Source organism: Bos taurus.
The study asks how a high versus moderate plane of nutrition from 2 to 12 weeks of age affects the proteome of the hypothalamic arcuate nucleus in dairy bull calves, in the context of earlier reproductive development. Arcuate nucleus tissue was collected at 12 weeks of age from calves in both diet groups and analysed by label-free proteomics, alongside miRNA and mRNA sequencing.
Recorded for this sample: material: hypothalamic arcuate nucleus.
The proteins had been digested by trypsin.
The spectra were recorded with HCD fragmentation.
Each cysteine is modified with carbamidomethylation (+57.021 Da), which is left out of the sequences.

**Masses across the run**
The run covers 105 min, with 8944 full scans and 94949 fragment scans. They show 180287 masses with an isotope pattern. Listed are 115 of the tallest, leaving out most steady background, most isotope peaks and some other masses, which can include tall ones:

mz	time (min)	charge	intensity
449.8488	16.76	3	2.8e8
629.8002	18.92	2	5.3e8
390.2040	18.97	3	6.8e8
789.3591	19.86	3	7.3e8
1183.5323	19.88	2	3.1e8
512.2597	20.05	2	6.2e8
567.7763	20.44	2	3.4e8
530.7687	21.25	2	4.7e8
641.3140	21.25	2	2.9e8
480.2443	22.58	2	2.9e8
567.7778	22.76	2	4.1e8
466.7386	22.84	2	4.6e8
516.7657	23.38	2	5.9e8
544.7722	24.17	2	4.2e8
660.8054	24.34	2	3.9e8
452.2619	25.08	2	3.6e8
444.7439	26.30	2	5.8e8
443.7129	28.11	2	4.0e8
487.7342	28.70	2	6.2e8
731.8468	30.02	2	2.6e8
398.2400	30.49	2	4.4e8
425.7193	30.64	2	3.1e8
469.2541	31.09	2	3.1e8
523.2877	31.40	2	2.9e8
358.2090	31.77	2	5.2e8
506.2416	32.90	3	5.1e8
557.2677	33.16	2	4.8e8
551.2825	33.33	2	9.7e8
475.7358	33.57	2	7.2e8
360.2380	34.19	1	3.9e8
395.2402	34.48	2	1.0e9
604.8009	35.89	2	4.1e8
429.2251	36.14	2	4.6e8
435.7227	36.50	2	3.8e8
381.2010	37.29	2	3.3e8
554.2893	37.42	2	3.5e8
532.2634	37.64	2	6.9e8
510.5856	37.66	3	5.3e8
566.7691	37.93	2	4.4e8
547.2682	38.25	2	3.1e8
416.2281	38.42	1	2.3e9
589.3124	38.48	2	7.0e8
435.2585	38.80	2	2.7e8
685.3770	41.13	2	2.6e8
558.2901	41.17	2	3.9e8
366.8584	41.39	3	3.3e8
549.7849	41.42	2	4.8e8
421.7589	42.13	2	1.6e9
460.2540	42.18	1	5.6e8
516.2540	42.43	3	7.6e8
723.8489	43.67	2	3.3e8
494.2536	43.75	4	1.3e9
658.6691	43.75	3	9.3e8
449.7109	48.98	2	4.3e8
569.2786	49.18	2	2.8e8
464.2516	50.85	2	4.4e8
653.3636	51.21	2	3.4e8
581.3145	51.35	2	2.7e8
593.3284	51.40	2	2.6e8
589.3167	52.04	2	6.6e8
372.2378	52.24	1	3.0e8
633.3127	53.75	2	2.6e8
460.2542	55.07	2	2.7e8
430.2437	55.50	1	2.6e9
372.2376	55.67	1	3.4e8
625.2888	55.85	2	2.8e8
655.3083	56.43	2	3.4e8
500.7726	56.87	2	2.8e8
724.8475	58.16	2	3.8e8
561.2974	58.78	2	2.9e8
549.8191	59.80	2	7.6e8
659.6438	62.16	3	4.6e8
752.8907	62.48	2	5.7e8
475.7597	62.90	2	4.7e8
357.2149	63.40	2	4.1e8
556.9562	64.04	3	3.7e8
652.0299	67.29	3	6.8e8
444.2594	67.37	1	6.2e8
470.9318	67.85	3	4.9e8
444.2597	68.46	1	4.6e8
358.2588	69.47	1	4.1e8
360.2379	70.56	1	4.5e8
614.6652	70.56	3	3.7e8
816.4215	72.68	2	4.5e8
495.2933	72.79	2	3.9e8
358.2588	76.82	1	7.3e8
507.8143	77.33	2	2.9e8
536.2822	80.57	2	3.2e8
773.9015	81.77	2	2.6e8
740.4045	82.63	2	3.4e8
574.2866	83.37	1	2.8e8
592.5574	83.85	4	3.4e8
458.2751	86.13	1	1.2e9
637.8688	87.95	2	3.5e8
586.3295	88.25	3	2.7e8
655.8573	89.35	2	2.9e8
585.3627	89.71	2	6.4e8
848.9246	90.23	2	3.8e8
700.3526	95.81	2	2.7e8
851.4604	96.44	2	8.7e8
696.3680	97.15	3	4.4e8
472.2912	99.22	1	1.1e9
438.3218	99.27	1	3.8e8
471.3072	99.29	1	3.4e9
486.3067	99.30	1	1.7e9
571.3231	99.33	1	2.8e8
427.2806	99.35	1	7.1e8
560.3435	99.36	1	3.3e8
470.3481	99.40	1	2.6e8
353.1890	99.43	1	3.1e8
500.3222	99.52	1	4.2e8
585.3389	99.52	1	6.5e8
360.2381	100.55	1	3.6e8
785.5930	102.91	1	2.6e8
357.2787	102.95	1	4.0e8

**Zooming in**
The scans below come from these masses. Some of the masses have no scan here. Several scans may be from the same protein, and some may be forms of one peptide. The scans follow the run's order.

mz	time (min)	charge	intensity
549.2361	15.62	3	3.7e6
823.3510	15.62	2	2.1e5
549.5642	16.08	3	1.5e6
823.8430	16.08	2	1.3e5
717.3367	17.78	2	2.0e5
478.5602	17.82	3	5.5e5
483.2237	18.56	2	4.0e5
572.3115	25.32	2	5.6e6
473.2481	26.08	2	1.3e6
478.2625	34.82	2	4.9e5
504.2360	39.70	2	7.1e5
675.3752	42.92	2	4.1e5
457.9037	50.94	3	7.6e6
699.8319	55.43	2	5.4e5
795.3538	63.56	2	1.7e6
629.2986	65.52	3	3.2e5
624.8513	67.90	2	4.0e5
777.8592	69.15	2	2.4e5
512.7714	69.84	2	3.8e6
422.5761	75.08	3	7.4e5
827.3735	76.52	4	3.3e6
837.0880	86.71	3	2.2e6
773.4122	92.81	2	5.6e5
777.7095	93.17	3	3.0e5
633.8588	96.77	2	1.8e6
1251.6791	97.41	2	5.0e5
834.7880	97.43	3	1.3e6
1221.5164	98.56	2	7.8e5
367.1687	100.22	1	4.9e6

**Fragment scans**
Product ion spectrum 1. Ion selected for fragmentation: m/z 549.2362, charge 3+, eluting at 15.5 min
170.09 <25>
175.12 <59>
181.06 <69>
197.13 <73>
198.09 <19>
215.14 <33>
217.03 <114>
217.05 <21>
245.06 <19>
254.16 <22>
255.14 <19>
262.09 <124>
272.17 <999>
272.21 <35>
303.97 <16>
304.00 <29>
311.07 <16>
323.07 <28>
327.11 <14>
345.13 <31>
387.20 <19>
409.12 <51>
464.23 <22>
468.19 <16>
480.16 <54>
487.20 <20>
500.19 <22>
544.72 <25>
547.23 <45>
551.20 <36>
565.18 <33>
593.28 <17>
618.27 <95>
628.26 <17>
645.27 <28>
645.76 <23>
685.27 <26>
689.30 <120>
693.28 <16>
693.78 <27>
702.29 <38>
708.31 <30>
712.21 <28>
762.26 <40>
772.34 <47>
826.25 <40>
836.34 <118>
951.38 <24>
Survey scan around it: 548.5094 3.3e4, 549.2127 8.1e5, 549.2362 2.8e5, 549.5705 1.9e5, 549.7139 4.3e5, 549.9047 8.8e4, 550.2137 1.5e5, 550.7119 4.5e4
Possible sequences:
1. ELNSNHDGADETSEK (prob. 0.90)
Fragment assignments: y4 (464.23), y5 +E (593.28), y6 +D (708.31), y9 +DGA (951.38), y10^2+ +H (544.72), y12^2+ +SN (645.27), y13^2+ +N (702.29), y13-H2O^2+ (693.28), y13-NH3^2+ (693.78), a2 (215.14)

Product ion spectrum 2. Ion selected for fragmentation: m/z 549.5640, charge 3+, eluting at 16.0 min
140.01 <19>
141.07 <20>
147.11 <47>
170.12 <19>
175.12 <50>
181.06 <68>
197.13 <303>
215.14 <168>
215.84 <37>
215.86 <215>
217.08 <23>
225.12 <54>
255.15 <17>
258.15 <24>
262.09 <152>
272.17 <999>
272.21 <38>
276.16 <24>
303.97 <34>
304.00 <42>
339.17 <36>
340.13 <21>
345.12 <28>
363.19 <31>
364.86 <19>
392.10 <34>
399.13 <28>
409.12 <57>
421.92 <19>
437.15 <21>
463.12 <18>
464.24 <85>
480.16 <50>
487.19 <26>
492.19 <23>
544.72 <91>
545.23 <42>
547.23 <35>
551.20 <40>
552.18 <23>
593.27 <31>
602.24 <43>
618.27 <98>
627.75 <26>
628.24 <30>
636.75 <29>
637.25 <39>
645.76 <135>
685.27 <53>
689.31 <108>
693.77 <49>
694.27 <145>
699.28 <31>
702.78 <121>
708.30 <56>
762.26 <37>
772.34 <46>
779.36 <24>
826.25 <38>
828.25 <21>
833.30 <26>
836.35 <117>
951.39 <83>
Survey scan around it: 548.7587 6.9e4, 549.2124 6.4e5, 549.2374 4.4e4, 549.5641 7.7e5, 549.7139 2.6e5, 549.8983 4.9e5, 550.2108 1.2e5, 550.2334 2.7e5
Relative to scan 1, this peptide measures about 0.98 Da heavier. Recurring here: scan 1's y4, y5, y6, y9 and y10^2+. Shifted by that mass, divided by the ion's charge: scan 1's y12^2+ to 645.76, y13^2+ to 702.78.
Possible sequences:
1. ELNSN[+0.9840]HDGADETSEK (prob. 0.98)
Fragment assignments: y1 +K (147.11), y2 +E (276.16), y3 +S (363.19), y4 +T (464.24), y5 +E (593.27), y6 +D (708.30), y7 +A (779.36), y8 +G (836.35), y9 +D (951.39), y10^2+ +H (544.72), y11^2+ +N[+0.9840] (602.24), y12^2+ +S (645.76), y13^2+ +N (702.78), y2-H2O (258.15), y12-H2O^2+ (636.75), y12-NH3^2+ (637.25), y13-H2O^2+ (693.77), y13-NH3^2+ (694.27), b2-H2O (225.12), b3-H2O (339.17), a2 (215.14), int. SN[+0.9840]H (340.13)

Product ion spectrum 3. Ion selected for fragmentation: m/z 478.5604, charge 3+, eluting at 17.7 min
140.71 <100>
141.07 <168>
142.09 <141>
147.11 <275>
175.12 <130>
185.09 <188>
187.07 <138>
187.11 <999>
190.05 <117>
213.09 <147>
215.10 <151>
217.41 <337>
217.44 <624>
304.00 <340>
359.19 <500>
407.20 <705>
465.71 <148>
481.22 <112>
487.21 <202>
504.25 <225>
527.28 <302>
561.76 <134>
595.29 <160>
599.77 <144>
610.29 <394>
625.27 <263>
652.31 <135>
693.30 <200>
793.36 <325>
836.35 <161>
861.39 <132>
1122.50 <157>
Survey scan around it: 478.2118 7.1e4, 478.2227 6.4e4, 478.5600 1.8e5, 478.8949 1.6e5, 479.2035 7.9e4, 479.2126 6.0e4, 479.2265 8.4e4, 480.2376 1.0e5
Possible sequences:
1. DVPDSQQHPAPDK (prob. 0.99)
Fragment assignments: y1 +K (147.11), y3 +PD (359.19), y5 +PA (527.28), y9^2+ (504.25), y10 +D (1122.50), y10^2+ (561.76), y11^2+ +P (610.29), y11^3+ (407.20), b2 +DV (215.10), a2 (187.11), int. SQQH (481.22)

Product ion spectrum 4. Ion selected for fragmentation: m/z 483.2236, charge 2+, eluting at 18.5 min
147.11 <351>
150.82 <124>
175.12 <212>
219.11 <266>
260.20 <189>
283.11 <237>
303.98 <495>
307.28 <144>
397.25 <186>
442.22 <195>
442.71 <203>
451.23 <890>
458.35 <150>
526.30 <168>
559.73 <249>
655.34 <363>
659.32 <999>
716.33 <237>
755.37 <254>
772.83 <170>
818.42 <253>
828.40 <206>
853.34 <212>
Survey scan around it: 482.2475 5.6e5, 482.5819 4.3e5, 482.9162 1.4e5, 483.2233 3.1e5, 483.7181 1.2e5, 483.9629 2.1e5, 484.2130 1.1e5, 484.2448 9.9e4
Possible sequences:
1. M[+15.9949]YEEHLK (prob. 0.99)
Fragment assignments: y1 +K (147.11), y2 +L (260.20), y3 +H (397.25), y4 +E (526.30), y5 +E (655.34), y6 +Y (818.42), a2 (283.11), prec-CH4SO^2+ (451.23)

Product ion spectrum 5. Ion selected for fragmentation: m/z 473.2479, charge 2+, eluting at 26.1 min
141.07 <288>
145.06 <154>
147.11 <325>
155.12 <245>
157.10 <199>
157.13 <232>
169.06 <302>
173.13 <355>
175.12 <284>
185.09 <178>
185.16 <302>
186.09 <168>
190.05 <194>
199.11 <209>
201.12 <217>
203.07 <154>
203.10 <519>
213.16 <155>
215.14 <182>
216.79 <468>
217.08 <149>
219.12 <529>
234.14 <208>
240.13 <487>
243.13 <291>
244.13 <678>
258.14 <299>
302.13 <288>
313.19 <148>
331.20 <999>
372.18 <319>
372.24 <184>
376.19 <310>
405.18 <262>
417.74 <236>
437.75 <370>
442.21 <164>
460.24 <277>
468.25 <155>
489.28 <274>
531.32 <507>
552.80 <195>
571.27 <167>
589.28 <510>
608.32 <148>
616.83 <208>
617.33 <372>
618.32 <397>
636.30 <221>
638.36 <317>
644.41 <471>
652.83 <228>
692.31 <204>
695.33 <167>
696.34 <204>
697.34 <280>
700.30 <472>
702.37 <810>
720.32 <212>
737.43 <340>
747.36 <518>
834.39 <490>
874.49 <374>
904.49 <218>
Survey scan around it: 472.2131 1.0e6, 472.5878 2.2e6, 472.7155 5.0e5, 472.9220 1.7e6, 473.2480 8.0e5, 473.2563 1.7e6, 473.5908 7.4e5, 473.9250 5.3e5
Possible sequences:
1. SGVLEEKPS (prob. 0.99)
Fragment assignments: y2 +PS (203.10), y3 +K (331.20), y4 +E (460.24), y5 +E (589.28), y6 +L (702.37), b2 +SG (145.06), b3 +V (244.13), y2-H2O (185.09), y3-H2O (313.19), y5-H2O (571.27), int. LEE (372.18)
Likely interfering peptide: ANGTTVHVGIHPSK (3+, m/z 473.26): y1 (147.11), b2 (186.09), y2 (234.14), y4 (468.25), y6 (638.36), y7 (737.43), y8 (874.49)

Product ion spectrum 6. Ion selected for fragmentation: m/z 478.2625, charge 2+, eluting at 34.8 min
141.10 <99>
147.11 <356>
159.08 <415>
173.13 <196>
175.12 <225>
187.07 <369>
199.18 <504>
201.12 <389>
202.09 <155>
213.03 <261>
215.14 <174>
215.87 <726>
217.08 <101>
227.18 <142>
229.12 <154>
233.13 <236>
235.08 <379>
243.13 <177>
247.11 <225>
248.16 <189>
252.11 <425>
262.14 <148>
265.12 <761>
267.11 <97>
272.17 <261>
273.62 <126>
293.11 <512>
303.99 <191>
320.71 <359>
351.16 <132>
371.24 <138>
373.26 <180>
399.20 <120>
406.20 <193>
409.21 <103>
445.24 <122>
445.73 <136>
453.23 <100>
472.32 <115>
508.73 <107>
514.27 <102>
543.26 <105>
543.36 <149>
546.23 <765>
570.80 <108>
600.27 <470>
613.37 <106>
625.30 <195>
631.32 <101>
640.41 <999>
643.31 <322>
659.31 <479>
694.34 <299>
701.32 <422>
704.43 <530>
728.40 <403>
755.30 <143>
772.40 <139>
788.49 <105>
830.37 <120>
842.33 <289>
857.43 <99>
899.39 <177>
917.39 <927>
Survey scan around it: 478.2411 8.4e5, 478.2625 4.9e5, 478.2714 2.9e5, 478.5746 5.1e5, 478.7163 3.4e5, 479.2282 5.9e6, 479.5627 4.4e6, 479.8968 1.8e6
Possible sequences:
1. DAEPAVVVR (prob. 0.99)
Fragment assignments: y1 +R (175.12), y3 +VV (373.26), y4 +V (472.32), y5 +A (543.36), y6 +P (640.41), y6^2+ (320.71), b2 +DA (187.07), a2 (159.08)
Likely interfering peptide: YELISETGGSHDK (3+, m/z 479.23): y1 (147.11), y2 (262.14), b2 (293.11), y3 (399.20), b3 (406.20), y6 (600.27), y7 (701.32), y8 (830.37), y9 (917.39)

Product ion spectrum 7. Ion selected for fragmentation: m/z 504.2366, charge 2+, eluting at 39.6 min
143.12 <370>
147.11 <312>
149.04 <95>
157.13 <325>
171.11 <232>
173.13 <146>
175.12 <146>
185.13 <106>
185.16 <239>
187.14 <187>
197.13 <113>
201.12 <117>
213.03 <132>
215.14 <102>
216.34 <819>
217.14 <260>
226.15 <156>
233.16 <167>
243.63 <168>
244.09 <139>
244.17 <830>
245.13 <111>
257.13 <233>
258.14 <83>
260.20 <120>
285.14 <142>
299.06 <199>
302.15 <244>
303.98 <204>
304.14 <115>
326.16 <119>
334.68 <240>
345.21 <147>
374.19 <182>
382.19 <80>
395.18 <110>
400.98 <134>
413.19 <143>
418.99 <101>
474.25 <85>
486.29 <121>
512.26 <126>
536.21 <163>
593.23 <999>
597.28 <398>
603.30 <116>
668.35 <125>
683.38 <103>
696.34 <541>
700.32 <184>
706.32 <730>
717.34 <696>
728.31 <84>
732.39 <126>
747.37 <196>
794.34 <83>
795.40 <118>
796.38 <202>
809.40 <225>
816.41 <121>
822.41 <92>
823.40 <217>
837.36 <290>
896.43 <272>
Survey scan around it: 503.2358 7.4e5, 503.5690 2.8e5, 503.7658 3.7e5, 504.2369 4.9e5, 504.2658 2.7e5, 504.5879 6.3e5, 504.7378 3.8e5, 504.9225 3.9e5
Possible sequences:
1. GLMLGGCGDK (prob. 0.99)
Fragment assignments: y1 +K (147.11), y5 (536.21), y6 +G (593.23), y7 +L (706.32), y8 +M (837.36), b2 +GL (171.11), b3 +M (302.15), b8-H2O (728.31), a2 (143.12)
Likely interfering peptide: SPHFQVVNEETPK (3+, m/z 504.59): y2 (244.17), y3 (345.21), y4 (474.25), b5 (597.28), y5 (603.30), b6 (696.34), y6 (717.34), y7 (816.41)

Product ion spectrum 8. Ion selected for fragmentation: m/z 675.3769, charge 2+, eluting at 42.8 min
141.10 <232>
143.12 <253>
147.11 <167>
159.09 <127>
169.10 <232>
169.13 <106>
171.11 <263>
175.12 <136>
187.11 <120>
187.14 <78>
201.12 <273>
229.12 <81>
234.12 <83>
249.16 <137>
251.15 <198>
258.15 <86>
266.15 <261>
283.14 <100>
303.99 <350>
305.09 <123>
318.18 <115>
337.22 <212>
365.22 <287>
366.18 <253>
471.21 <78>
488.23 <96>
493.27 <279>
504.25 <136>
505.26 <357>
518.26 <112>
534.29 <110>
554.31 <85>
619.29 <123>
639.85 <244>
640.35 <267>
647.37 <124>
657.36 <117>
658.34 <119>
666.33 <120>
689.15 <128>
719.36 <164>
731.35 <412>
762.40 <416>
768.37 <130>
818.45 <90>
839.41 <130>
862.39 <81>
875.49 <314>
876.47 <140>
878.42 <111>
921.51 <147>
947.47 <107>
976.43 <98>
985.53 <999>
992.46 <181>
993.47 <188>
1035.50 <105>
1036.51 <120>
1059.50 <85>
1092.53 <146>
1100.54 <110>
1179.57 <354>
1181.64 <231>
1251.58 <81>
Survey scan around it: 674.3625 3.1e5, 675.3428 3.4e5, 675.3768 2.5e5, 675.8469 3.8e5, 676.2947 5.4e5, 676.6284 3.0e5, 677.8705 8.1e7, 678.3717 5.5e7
Possible sequences:
1. APPVPPTSASLNAK (prob. 0.90)
Fragment assignments: y1 +K (147.11), y10 (985.53), y12 +PV (1181.64), y13^2+ +P (639.85), b2 +AP (169.10), b3 +P (266.15), b4 +V (365.22), b9 (818.45), y2-NH3 (201.12), y11-NH3^2+ (534.29), a2 (141.10), a4 (337.22)
Likely interfering peptide: VASGCLDINSSVK (2+, m/z 675.34): b2 (171.11), b3 (258.15), y6 (647.37), y7 (762.40), y8 (875.49), y10 (1092.53)

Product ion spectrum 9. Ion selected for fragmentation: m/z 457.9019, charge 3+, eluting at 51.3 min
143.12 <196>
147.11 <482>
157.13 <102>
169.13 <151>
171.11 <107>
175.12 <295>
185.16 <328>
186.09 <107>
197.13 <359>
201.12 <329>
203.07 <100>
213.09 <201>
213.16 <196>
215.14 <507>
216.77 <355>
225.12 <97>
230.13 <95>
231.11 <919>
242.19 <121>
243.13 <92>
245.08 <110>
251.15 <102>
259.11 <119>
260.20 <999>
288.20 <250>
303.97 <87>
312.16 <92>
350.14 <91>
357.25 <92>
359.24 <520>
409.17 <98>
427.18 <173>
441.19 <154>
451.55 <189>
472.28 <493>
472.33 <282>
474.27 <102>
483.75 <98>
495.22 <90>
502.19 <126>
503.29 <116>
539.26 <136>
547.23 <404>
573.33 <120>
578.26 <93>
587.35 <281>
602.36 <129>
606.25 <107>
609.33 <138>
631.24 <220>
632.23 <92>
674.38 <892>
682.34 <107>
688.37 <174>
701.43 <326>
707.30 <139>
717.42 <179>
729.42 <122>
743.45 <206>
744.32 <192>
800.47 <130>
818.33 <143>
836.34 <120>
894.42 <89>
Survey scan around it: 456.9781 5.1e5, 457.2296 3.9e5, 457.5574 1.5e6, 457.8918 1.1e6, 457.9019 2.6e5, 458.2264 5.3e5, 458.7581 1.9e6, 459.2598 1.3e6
Possible sequences:
1. [-17.0265]-QLKQQLEDMQK (prob. 0.45)
Fragment assignments: y1 +K (147.11), b2 +[-17.0265]-QL (225.12), b5 +KQQ (609.33), b8^2+ +LED (483.75), a2 (197.13)

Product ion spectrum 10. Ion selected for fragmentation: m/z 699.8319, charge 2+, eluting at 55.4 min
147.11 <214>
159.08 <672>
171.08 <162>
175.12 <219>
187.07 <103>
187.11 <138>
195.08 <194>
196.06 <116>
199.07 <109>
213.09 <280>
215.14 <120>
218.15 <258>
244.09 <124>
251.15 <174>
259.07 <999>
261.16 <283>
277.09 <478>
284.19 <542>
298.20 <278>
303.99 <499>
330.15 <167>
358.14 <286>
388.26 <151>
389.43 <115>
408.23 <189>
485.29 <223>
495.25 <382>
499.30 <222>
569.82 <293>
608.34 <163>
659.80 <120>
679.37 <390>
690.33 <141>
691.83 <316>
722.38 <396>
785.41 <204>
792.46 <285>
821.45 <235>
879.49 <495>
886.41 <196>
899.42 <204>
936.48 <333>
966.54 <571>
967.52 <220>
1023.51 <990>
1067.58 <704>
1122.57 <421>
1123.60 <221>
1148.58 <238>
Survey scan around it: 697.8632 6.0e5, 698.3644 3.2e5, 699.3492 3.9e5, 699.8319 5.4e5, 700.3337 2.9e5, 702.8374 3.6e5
Possible sequences:
1. EM[+15.9949]VSDVNLSFNK (prob. 0.99)
Fragment assignments: y1 +K (147.11), y2 +N (261.16), y3 +F (408.23), y4 +S (495.25), y5 +L (608.34), y6 +N (722.38), y7 +V (821.45), y8 +D (936.48), y9 +S (1023.51), y10 +V (1122.57), b2 +EM[+15.9949] (277.09), b2-CH4SO (213.09), b2-H2O (259.07), b3-H2O (358.14), b8-H2O (886.41)

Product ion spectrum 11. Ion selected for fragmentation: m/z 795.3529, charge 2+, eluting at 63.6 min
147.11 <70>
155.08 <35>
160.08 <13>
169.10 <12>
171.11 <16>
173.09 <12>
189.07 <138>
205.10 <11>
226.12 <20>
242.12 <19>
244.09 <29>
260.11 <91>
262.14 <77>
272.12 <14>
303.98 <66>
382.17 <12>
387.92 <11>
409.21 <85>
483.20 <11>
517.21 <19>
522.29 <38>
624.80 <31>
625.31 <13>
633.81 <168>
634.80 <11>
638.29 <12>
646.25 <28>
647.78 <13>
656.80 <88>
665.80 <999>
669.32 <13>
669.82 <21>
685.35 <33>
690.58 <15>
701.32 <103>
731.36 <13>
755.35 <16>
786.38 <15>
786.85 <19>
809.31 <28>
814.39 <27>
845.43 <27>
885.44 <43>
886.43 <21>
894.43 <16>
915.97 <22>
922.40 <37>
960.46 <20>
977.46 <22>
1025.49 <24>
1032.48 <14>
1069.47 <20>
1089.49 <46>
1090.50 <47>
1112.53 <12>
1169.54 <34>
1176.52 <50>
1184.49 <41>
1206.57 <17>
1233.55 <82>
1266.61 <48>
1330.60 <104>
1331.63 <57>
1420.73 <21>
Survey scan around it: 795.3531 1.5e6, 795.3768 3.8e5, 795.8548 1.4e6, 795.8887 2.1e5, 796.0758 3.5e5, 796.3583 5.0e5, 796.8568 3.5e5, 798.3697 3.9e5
Possible sequences:
1. MGAPGSGM[+15.9949]AEYLFDK (prob. 0.99)
Fragment assignments: y1 +K (147.11), y2 +D (262.14), y3 +F (409.21), y4 +L (522.29), y5 +Y (685.35), y6 +E (814.39), y7 +A (885.44), y8 +M[+15.9949] (1032.48), y9 +G (1089.49), y10 +S (1176.52), y11 +G (1233.55), y12 +P (1330.60), y12^2+ (665.80), y13^2+ +A (701.32), b2 +MG (189.07), b3 +A (260.11), y9-CH4SO (1025.49), y10-CH4SO (1112.53), y12-CH4SO^2+ (633.81), y12-H2O^2+ (656.80), y13-CH4SO^2+ (669.32), b6-H2O (483.20), int. PG (155.08), int. AP (169.10), int. GAP (226.12), int. PGS (242.12), int. PGSGM[+15.9949]A (517.21)
Likely interfering peptide: GVDIVM[+15.9949]DPLGGSDTAK (2+, m/z 795.89): b3 (272.12), y9 (845.43), y10 (960.46), y12 (1206.57)

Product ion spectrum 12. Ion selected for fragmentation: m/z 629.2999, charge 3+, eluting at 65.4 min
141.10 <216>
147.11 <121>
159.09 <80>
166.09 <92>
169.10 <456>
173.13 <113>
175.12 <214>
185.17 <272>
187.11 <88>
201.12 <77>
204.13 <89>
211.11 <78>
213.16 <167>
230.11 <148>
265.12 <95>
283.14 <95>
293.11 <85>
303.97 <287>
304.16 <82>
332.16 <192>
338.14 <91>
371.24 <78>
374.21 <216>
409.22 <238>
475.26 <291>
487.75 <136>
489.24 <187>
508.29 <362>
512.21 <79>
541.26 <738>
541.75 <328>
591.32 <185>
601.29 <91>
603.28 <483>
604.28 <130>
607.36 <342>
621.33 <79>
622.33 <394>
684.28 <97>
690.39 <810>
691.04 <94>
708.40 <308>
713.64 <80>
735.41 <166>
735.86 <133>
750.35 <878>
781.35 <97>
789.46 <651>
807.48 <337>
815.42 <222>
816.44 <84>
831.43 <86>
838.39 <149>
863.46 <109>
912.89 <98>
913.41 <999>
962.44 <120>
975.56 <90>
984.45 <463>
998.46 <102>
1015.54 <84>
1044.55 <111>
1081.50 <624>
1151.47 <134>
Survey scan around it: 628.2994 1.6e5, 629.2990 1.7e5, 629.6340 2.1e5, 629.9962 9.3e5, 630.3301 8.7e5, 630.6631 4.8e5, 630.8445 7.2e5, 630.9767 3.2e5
Possible sequences:
1. AEHPTWGDEQLFQTAR (prob. 0.90)
Fragment assignments: y1 +R (175.12), y4 +QTA (475.26), y5 +F (622.33), y6 +L (735.41), y7 +Q (863.46), b3 +AEH (338.14), b9^2+ (512.21), b10 +Q (1151.47), y8-H2O^2+ (487.75), immonium W (159.09)

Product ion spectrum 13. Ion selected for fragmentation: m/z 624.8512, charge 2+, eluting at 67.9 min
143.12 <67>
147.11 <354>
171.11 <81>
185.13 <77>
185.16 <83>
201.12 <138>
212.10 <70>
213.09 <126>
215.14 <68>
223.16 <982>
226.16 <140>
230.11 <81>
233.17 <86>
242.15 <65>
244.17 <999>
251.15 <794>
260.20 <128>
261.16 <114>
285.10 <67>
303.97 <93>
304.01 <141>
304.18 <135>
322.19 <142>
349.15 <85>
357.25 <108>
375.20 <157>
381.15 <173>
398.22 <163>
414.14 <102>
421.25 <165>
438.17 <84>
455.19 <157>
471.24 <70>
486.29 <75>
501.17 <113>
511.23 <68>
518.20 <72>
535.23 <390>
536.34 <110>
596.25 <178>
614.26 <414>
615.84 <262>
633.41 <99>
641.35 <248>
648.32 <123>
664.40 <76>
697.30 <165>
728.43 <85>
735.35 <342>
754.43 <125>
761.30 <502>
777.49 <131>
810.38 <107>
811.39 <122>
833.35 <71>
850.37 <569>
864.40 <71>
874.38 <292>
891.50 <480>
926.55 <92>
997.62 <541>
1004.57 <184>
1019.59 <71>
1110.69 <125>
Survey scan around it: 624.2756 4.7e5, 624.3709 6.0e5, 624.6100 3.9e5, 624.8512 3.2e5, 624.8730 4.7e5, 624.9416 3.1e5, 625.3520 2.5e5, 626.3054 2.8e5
Possible sequences:
1. QTNQLQYLLK (prob. 0.90)
Fragment assignments: y1 +K (147.11), y2 +L (260.20), y4 +YL (536.34), y5 +Q (664.40), y6 +L (777.49), y8 +NQ (1019.59), b2 +QT (230.11), b2-H2O (212.10), b2-NH3 (213.09), b4-NH3 (455.19), prec-H2O^2+ (615.84)
Likely interfering peptide: M[+15.9949]HESLM[+15.9949]LFDSICNNK (3+, m/z 624.28): y2 (261.16), b2 (285.10), y3 (375.20), b3 (414.14), b4 (501.17), y4 (535.23), b5 (614.26), y6 (735.35), b6 (761.30), y7 (850.37), b7 (874.38)

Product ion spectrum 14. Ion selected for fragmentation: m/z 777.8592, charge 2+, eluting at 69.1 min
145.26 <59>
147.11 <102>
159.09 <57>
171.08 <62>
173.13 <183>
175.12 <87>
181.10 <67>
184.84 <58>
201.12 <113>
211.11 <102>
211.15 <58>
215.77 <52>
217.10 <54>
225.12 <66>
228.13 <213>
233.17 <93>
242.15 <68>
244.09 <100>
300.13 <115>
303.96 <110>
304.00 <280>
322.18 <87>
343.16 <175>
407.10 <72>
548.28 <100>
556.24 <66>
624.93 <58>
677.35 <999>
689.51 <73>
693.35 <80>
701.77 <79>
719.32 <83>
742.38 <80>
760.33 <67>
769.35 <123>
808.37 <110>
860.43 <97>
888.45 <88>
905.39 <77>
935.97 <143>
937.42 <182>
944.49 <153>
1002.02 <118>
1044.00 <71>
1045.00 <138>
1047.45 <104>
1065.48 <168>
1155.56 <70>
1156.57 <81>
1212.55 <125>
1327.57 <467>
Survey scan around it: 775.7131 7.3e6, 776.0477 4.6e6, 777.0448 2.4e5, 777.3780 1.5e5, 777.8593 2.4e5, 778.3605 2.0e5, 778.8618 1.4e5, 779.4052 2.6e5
Possible sequences:
1. VQDFQEDEELFR (prob. 0.99)
Fragment assignments: y1 +R (175.12), y2 +F (322.18), y5 +EEL (693.35), y6 +D (808.37), y7 +E (937.42), y8 +Q (1065.48), y9 +F (1212.55), y10 +D (1327.57), b2 +VQ (228.13), b3 +D (343.16), y11-H2O^2+ (719.32), b2-NH3 (211.11), prec-NH3^2+ (769.35)

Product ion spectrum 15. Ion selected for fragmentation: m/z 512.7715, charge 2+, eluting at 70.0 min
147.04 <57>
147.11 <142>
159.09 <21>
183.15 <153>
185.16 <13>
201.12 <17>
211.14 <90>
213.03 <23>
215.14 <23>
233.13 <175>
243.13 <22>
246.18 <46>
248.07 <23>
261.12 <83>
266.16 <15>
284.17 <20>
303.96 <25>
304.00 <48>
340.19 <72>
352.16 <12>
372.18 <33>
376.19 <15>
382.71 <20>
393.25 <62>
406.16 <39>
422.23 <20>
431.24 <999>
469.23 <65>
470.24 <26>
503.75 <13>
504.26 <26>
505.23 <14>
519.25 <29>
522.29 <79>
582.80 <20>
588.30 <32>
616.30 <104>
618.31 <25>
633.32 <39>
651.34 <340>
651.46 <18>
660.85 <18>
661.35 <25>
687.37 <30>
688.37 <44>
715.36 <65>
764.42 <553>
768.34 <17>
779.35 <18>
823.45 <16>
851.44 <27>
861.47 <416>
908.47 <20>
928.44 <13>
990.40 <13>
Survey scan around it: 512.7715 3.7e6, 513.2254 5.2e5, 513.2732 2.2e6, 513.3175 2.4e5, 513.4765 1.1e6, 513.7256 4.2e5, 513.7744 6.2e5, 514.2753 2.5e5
Possible sequences:
1. YPLEEFVK (prob. 0.99)
Fragment assignments: y1 +K (147.11), y2 +V (246.18), y3 +F (393.25), y4 +E (522.29), y5 +E (651.34), y6 +L (764.42), y6^2+ (382.71), y7 +P (861.47), y7^2+ (431.24), b2 +YP (261.12), b6 (779.35), y5-H2O (633.32), y7-H2O^2+ (422.23), a2 (233.13), prec-NH3^2+ (504.26), int. PL-CO (183.15), int. PL (211.14), int. LE-CO (215.14), int. LE (243.13), int. PLE (340.19), int. LEE (372.18), int. EFV (376.19), int. EEF (406.16), int. PLEE (469.23), int. EEFV (505.23), int. LEEF (519.25), int. PLEEF (616.30), int. PLEEFV (715.36)

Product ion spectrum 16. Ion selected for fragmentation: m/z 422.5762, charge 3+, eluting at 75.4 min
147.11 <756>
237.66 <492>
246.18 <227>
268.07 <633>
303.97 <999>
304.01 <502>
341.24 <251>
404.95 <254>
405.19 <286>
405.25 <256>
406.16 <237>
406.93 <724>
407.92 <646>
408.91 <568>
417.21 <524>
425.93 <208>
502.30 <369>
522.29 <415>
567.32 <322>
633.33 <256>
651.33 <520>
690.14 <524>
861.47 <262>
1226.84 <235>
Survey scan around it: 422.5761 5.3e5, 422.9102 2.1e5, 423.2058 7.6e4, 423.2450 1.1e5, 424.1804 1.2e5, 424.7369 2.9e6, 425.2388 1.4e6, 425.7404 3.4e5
Relative to scan 15, the neutral mass is about 241.18 Da heavier. Recurring here: that scan's y1, y2, y4, y5 and y7. Shifted by that mass: that scan's b2 to 502.30 (b4 here).
Possible sequences:
1. LKYPLEEFVK (prob. 0.99)
Fragment assignments: y1 +K (147.11), y2 +V (246.18), y4 +EF (522.29), y5 +E (651.33), y7 +PL (861.47), b3 +LKY (405.25), b4 +P (502.30), y5-H2O (633.33), int. EEF (406.16)

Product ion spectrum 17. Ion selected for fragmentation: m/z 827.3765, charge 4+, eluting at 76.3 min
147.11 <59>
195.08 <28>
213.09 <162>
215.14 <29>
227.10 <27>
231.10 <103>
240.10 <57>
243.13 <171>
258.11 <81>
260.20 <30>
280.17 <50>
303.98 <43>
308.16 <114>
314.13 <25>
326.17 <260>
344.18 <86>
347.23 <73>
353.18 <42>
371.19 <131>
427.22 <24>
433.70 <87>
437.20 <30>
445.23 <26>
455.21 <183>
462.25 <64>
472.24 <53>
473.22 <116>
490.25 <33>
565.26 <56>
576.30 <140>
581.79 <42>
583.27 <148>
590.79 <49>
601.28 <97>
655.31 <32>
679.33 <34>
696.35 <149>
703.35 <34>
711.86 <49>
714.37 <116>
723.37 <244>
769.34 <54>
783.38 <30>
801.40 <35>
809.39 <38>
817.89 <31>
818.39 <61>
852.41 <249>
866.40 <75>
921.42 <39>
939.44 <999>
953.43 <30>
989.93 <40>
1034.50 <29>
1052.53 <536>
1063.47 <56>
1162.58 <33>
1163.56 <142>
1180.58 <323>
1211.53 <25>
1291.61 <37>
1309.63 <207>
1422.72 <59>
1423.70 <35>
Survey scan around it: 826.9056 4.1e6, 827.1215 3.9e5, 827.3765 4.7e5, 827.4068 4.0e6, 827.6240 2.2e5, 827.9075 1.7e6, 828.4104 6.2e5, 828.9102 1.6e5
Possible sequences: no reliable match

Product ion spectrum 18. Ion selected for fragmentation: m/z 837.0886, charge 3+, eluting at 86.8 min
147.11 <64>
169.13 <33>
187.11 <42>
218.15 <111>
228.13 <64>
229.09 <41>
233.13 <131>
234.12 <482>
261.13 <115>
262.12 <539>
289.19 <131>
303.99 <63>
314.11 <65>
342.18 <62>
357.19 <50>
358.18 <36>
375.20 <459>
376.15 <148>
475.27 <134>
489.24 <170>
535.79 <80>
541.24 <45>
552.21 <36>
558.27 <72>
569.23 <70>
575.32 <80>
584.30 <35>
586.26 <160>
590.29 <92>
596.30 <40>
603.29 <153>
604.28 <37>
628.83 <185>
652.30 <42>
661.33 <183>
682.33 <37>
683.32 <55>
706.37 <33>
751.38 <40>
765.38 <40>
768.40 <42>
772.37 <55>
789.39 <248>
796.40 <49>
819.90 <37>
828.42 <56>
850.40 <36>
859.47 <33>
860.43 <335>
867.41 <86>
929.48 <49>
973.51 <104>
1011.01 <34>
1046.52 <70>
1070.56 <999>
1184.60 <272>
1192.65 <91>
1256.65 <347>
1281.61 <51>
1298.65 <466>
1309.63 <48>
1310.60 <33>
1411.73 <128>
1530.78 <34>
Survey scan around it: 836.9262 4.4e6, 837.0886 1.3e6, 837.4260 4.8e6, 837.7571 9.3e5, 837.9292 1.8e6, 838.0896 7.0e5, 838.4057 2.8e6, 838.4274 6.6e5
Possible sequences:
1. M[+15.9949]LDLYSQISSVPIGYNHPALM[+15.9949]K (prob. 0.90)
Fragment assignments: y1 +K (147.11), y5 (575.32), y9 (1046.52), y11 +PI (1256.65), y11^2+ (628.83), y14^2+ +SSV (765.38), y17^2+ +SQI (929.48), y18^2+ +Y (1011.01), b2 +M[+15.9949]L (261.13), b3 +D (376.15), b4 +L (489.24), b5 +Y (652.30), y11-CH4SO (1192.65), a2 (233.13)
Likely interfering peptide: NFINNPLAQADWAAK (2+, m/z 836.93): y2 (218.15), b2 (262.12), y3 (289.19), b3 (375.20), y4 (475.27), y5 (590.29), b5 (603.29), y6 (661.33), y7 (789.39), y8 (860.43), y9 (973.51), y10 (1070.56), y11 (1184.60), y12 (1298.65), y13 (1411.73)

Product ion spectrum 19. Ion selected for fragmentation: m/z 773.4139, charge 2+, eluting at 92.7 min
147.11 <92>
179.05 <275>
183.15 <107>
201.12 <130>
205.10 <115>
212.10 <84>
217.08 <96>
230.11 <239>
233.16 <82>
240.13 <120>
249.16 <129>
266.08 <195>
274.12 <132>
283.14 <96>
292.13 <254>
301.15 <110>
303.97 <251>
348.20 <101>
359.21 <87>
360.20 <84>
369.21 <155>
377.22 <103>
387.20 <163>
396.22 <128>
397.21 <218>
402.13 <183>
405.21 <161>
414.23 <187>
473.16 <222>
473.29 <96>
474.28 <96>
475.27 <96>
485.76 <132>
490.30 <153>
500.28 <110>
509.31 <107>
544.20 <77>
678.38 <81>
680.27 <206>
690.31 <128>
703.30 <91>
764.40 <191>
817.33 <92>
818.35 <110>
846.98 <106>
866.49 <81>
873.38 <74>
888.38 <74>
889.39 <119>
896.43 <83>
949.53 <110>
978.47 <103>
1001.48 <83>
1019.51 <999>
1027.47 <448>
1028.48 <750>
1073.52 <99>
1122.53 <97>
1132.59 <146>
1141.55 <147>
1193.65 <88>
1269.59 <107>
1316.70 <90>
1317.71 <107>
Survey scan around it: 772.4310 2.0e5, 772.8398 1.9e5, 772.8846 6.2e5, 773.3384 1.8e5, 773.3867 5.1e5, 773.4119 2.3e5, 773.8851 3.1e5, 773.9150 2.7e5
Possible sequences:
1. QTALIPDEVFDAVK (prob. 0.90)
Fragment assignments: y1 +K (147.11), y6 (678.38), y9 +PDE (1019.51), y10 +I (1132.59), y12 +AL (1316.70), b2 +QT (230.11), b3 +A (301.15), b4 +L (414.23), y9-H2O (1001.48), b2-H2O (212.10), b3-H2O (283.14), b4-H2O (396.22), b4-NH3 (397.21), b5-H2O (509.31), prec-H2O^2+ (764.40), y12 isotope (1317.71)
Likely interfering peptide: FGSLLPIHPVMSSC (2+, m/z 772.88): y1 (179.05), b2 (205.10), y2 (266.08), b3 (292.13), b4 (405.21), y6 (680.27), y7 (817.33), y9 (1027.47)

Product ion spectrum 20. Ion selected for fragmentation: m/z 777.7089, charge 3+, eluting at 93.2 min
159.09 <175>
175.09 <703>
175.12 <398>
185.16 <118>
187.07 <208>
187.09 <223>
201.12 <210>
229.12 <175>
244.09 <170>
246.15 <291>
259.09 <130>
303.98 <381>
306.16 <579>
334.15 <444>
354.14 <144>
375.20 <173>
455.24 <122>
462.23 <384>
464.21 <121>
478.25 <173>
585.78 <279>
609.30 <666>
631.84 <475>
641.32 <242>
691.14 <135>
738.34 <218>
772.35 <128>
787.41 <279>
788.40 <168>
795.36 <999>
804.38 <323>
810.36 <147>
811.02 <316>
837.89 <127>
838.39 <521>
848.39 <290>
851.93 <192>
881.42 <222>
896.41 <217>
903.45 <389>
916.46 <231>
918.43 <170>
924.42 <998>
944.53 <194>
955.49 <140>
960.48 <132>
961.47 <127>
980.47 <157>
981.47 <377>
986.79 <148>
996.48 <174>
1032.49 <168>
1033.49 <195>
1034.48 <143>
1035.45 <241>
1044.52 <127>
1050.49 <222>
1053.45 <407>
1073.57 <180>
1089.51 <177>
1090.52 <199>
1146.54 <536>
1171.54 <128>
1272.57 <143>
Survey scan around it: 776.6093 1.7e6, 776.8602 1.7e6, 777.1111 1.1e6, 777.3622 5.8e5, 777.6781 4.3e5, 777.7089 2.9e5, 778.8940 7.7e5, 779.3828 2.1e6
Possible sequences:
1. ENQQEEARCLEEVEDLIVK (prob. 0.90)
Fragment assignments: y8 (944.53), y9 +E (1073.57), y13^2+ (787.41), y14^2+ +E (851.93), y15^2+ +E (916.46), y16^2+ +Q (980.47), y17^2+ +Q (1044.52), b2 +EN (244.09), b3-H2O (354.14), b17-H2O^2+ (1034.48)
Likely interfering peptide: AFVHWYVGEGMEEGEFSEAR (3+, m/z 777.35): y1 (175.12), y2 (246.15), y3 (375.20), b4 (455.24), y4 (462.23), y5 (609.30), b5 (641.32), y6 (738.34), y7 (795.36), b6 (804.38), b7 (903.45), y9 (1053.45), b10 (1146.54)

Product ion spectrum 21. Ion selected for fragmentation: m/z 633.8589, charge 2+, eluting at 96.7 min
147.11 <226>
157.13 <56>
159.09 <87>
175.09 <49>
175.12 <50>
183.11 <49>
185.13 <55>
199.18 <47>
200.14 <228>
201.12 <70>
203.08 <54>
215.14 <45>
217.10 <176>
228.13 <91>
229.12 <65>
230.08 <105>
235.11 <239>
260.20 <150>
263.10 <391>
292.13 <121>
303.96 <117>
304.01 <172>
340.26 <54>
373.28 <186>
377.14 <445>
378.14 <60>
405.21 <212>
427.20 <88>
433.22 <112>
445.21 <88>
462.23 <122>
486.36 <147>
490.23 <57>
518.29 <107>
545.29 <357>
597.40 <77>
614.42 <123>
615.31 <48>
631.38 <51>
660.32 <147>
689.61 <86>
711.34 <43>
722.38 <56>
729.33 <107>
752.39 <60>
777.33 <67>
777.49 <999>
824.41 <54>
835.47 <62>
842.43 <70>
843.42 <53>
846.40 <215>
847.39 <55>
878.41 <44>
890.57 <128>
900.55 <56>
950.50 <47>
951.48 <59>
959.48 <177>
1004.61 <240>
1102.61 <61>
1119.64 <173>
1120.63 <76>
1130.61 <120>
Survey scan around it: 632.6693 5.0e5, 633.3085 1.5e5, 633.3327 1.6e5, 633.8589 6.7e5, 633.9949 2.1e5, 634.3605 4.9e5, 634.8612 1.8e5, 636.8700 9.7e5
Possible sequences:
1. FDNIYQIILK (prob. 0.99)
Fragment assignments: y1 +K (147.11), y2 +L (260.20), y3 +I (373.28), y4 +I (486.36), y5 +Q (614.42), y6 +Y (777.49), y7 +I (890.57), y8 +N (1004.61), y9 +D (1119.64), b2 +FD (263.10), b3 +N (377.14), b4 +I (490.23), y5-NH3 (597.40), a2 (235.11), a4 (462.23), int. NI-CO (200.14), int. NI (228.13), int. DN (230.08), int. YQ (292.13), int. IIL (340.26), int. IYQI (518.29)

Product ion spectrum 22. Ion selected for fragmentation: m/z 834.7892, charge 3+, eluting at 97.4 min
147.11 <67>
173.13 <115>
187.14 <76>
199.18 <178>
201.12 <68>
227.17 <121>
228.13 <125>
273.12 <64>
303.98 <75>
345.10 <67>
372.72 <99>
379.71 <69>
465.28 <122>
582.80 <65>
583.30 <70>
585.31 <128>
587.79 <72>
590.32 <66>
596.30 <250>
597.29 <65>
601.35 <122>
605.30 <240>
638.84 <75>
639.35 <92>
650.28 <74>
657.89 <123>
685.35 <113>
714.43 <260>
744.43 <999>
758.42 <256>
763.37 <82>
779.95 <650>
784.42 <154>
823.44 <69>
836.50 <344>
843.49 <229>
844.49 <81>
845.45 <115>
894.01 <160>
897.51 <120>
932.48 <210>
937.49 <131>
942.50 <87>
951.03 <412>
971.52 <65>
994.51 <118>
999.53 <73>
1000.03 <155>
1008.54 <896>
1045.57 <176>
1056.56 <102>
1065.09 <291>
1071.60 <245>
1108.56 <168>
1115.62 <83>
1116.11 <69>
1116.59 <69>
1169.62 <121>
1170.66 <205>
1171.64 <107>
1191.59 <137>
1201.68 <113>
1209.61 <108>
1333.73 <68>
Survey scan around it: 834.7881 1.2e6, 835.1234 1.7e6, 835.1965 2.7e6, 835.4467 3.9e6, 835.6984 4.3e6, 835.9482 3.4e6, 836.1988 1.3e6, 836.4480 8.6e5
Possible sequences:
1. VQETGGIVISNAYVDLVPASAISAK (prob. 0.90)
Fragment assignments: y1 +K (147.11), y8 (744.43), y8^2+ (372.72), y9 +V (843.49), y11 +DL (1071.60), y13 +YV (1333.73), b2 +VQ (228.13), b7 (685.35), b8 +V (784.42), b9 +I (897.51), b12 +SNA (1169.62), y2-NH3 (201.12), y22-NH3^2+ (1065.09), int. SNA (273.12)

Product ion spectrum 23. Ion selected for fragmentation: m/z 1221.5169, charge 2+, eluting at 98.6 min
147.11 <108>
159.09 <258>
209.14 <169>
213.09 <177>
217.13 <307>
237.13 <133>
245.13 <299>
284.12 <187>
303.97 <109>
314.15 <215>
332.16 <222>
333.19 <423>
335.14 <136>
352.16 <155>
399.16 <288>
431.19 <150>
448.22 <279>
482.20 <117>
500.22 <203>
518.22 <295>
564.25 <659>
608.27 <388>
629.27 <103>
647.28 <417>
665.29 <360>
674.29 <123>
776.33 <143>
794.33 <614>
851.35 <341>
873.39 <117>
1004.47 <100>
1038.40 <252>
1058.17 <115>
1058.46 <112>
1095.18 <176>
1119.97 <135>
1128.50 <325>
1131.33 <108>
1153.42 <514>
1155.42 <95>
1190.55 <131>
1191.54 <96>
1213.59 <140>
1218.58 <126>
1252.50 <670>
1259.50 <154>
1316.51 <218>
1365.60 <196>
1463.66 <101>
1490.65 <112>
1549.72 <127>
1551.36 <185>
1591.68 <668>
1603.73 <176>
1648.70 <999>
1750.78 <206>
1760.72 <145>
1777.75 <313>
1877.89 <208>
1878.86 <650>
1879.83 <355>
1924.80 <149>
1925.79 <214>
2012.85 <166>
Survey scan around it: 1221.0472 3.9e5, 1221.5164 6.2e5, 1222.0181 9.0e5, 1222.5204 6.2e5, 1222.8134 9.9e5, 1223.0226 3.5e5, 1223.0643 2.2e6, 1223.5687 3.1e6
Possible sequences: no peptide assigned

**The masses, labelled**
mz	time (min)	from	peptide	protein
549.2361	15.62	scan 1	ELNSNHDGADETSEK	SET
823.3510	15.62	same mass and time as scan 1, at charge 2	ELNSNHDGADETSEK	SET
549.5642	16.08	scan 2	ELNSN[+0.9840]HDGADETSEK	SET
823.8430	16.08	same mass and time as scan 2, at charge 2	ELNSN[+0.9840]HDGADETSEK	SET
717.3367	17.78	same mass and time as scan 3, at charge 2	DVPDSQQHPAPDK	BRD4
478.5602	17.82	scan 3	DVPDSQQHPAPDK	BRD4
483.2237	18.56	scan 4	M[+15.9949]YEEHLK	ERH
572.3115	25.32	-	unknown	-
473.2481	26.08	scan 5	SGVLEEKPS	EXOG
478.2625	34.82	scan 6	DAEPAVVVR	EXOG
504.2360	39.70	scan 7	GLMLGGCGDK	ABAT
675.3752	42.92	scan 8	APPVPPTSASLNAK	TRIM25
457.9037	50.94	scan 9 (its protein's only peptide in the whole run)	[-17.0265]-QLKQQLEDMQK (only a guess)	PROX1, if the peptide is right (rests on one peptide)
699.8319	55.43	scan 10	EM[+15.9949]VSDVNLSFNK	LRRC40
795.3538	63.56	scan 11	MGAPGSGM[+15.9949]AEYLFDK	FTH1
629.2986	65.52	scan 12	AEHPTWGDEQLFQTAR	PTGS1
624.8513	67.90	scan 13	QTNQLQYLLK	BRD4
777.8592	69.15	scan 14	VQDFQEDEELFR	PHYH
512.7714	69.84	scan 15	YPLEEFVK	ABAT
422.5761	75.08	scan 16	LKYPLEEFVK	ABAT
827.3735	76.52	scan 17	unknown	-
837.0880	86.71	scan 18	M[+15.9949]LDLYSQISSVPIGYNHPALM[+15.9949]K	ABAT
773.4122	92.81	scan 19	QTALIPDEVFDAVK	LRRC40
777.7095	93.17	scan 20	ENQQEEARCLEEVEDLIVK	ABAT
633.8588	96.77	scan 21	FDNIYQIILK	TRIM25
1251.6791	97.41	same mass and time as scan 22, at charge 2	VQETGGIVISNAYVDLVPASAISAK	HSD17B4
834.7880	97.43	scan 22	VQETGGIVISNAYVDLVPASAISAK	HSD17B4
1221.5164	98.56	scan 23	unknown	-
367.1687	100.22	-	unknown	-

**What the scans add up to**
- Scans 3 and 13: 2 peptides of Bromodomain-containing protein 2 (BRD4, E1BNS3). These scans cover residues 59-68 and 334-346 of its 1367 residues.
- Scans 5 and 6: 2 peptides of Nuclease EXOG, mitochondrial (EXOG, E1BAZ9). These scans cover residues 43-51 and 360-368 of its 368 residues.
- Scans 7, 15, 16, 18 and 20: 5 peptides of 4-aminobutyrate aminotransferase, mitochondrial (ABAT, A2VDK2). These scans cover residues 93-114, 251-279 and 461-470 of its 500 residues.
- Scans 8 and 21: 2 peptides of E3 ubiquitin/ISG15 ligase TRIM25 (TRIM25, A6QLA8). These scans cover residues 275-284 and 427-440 of its 631 residues.
- Scans 10 and 19: 2 peptides of Leucine-rich repeat-containing protein 40 (LRRC40, A0A3Q1MRT9). These scans cover residues 410-423 and 449-460 of its 602 residues.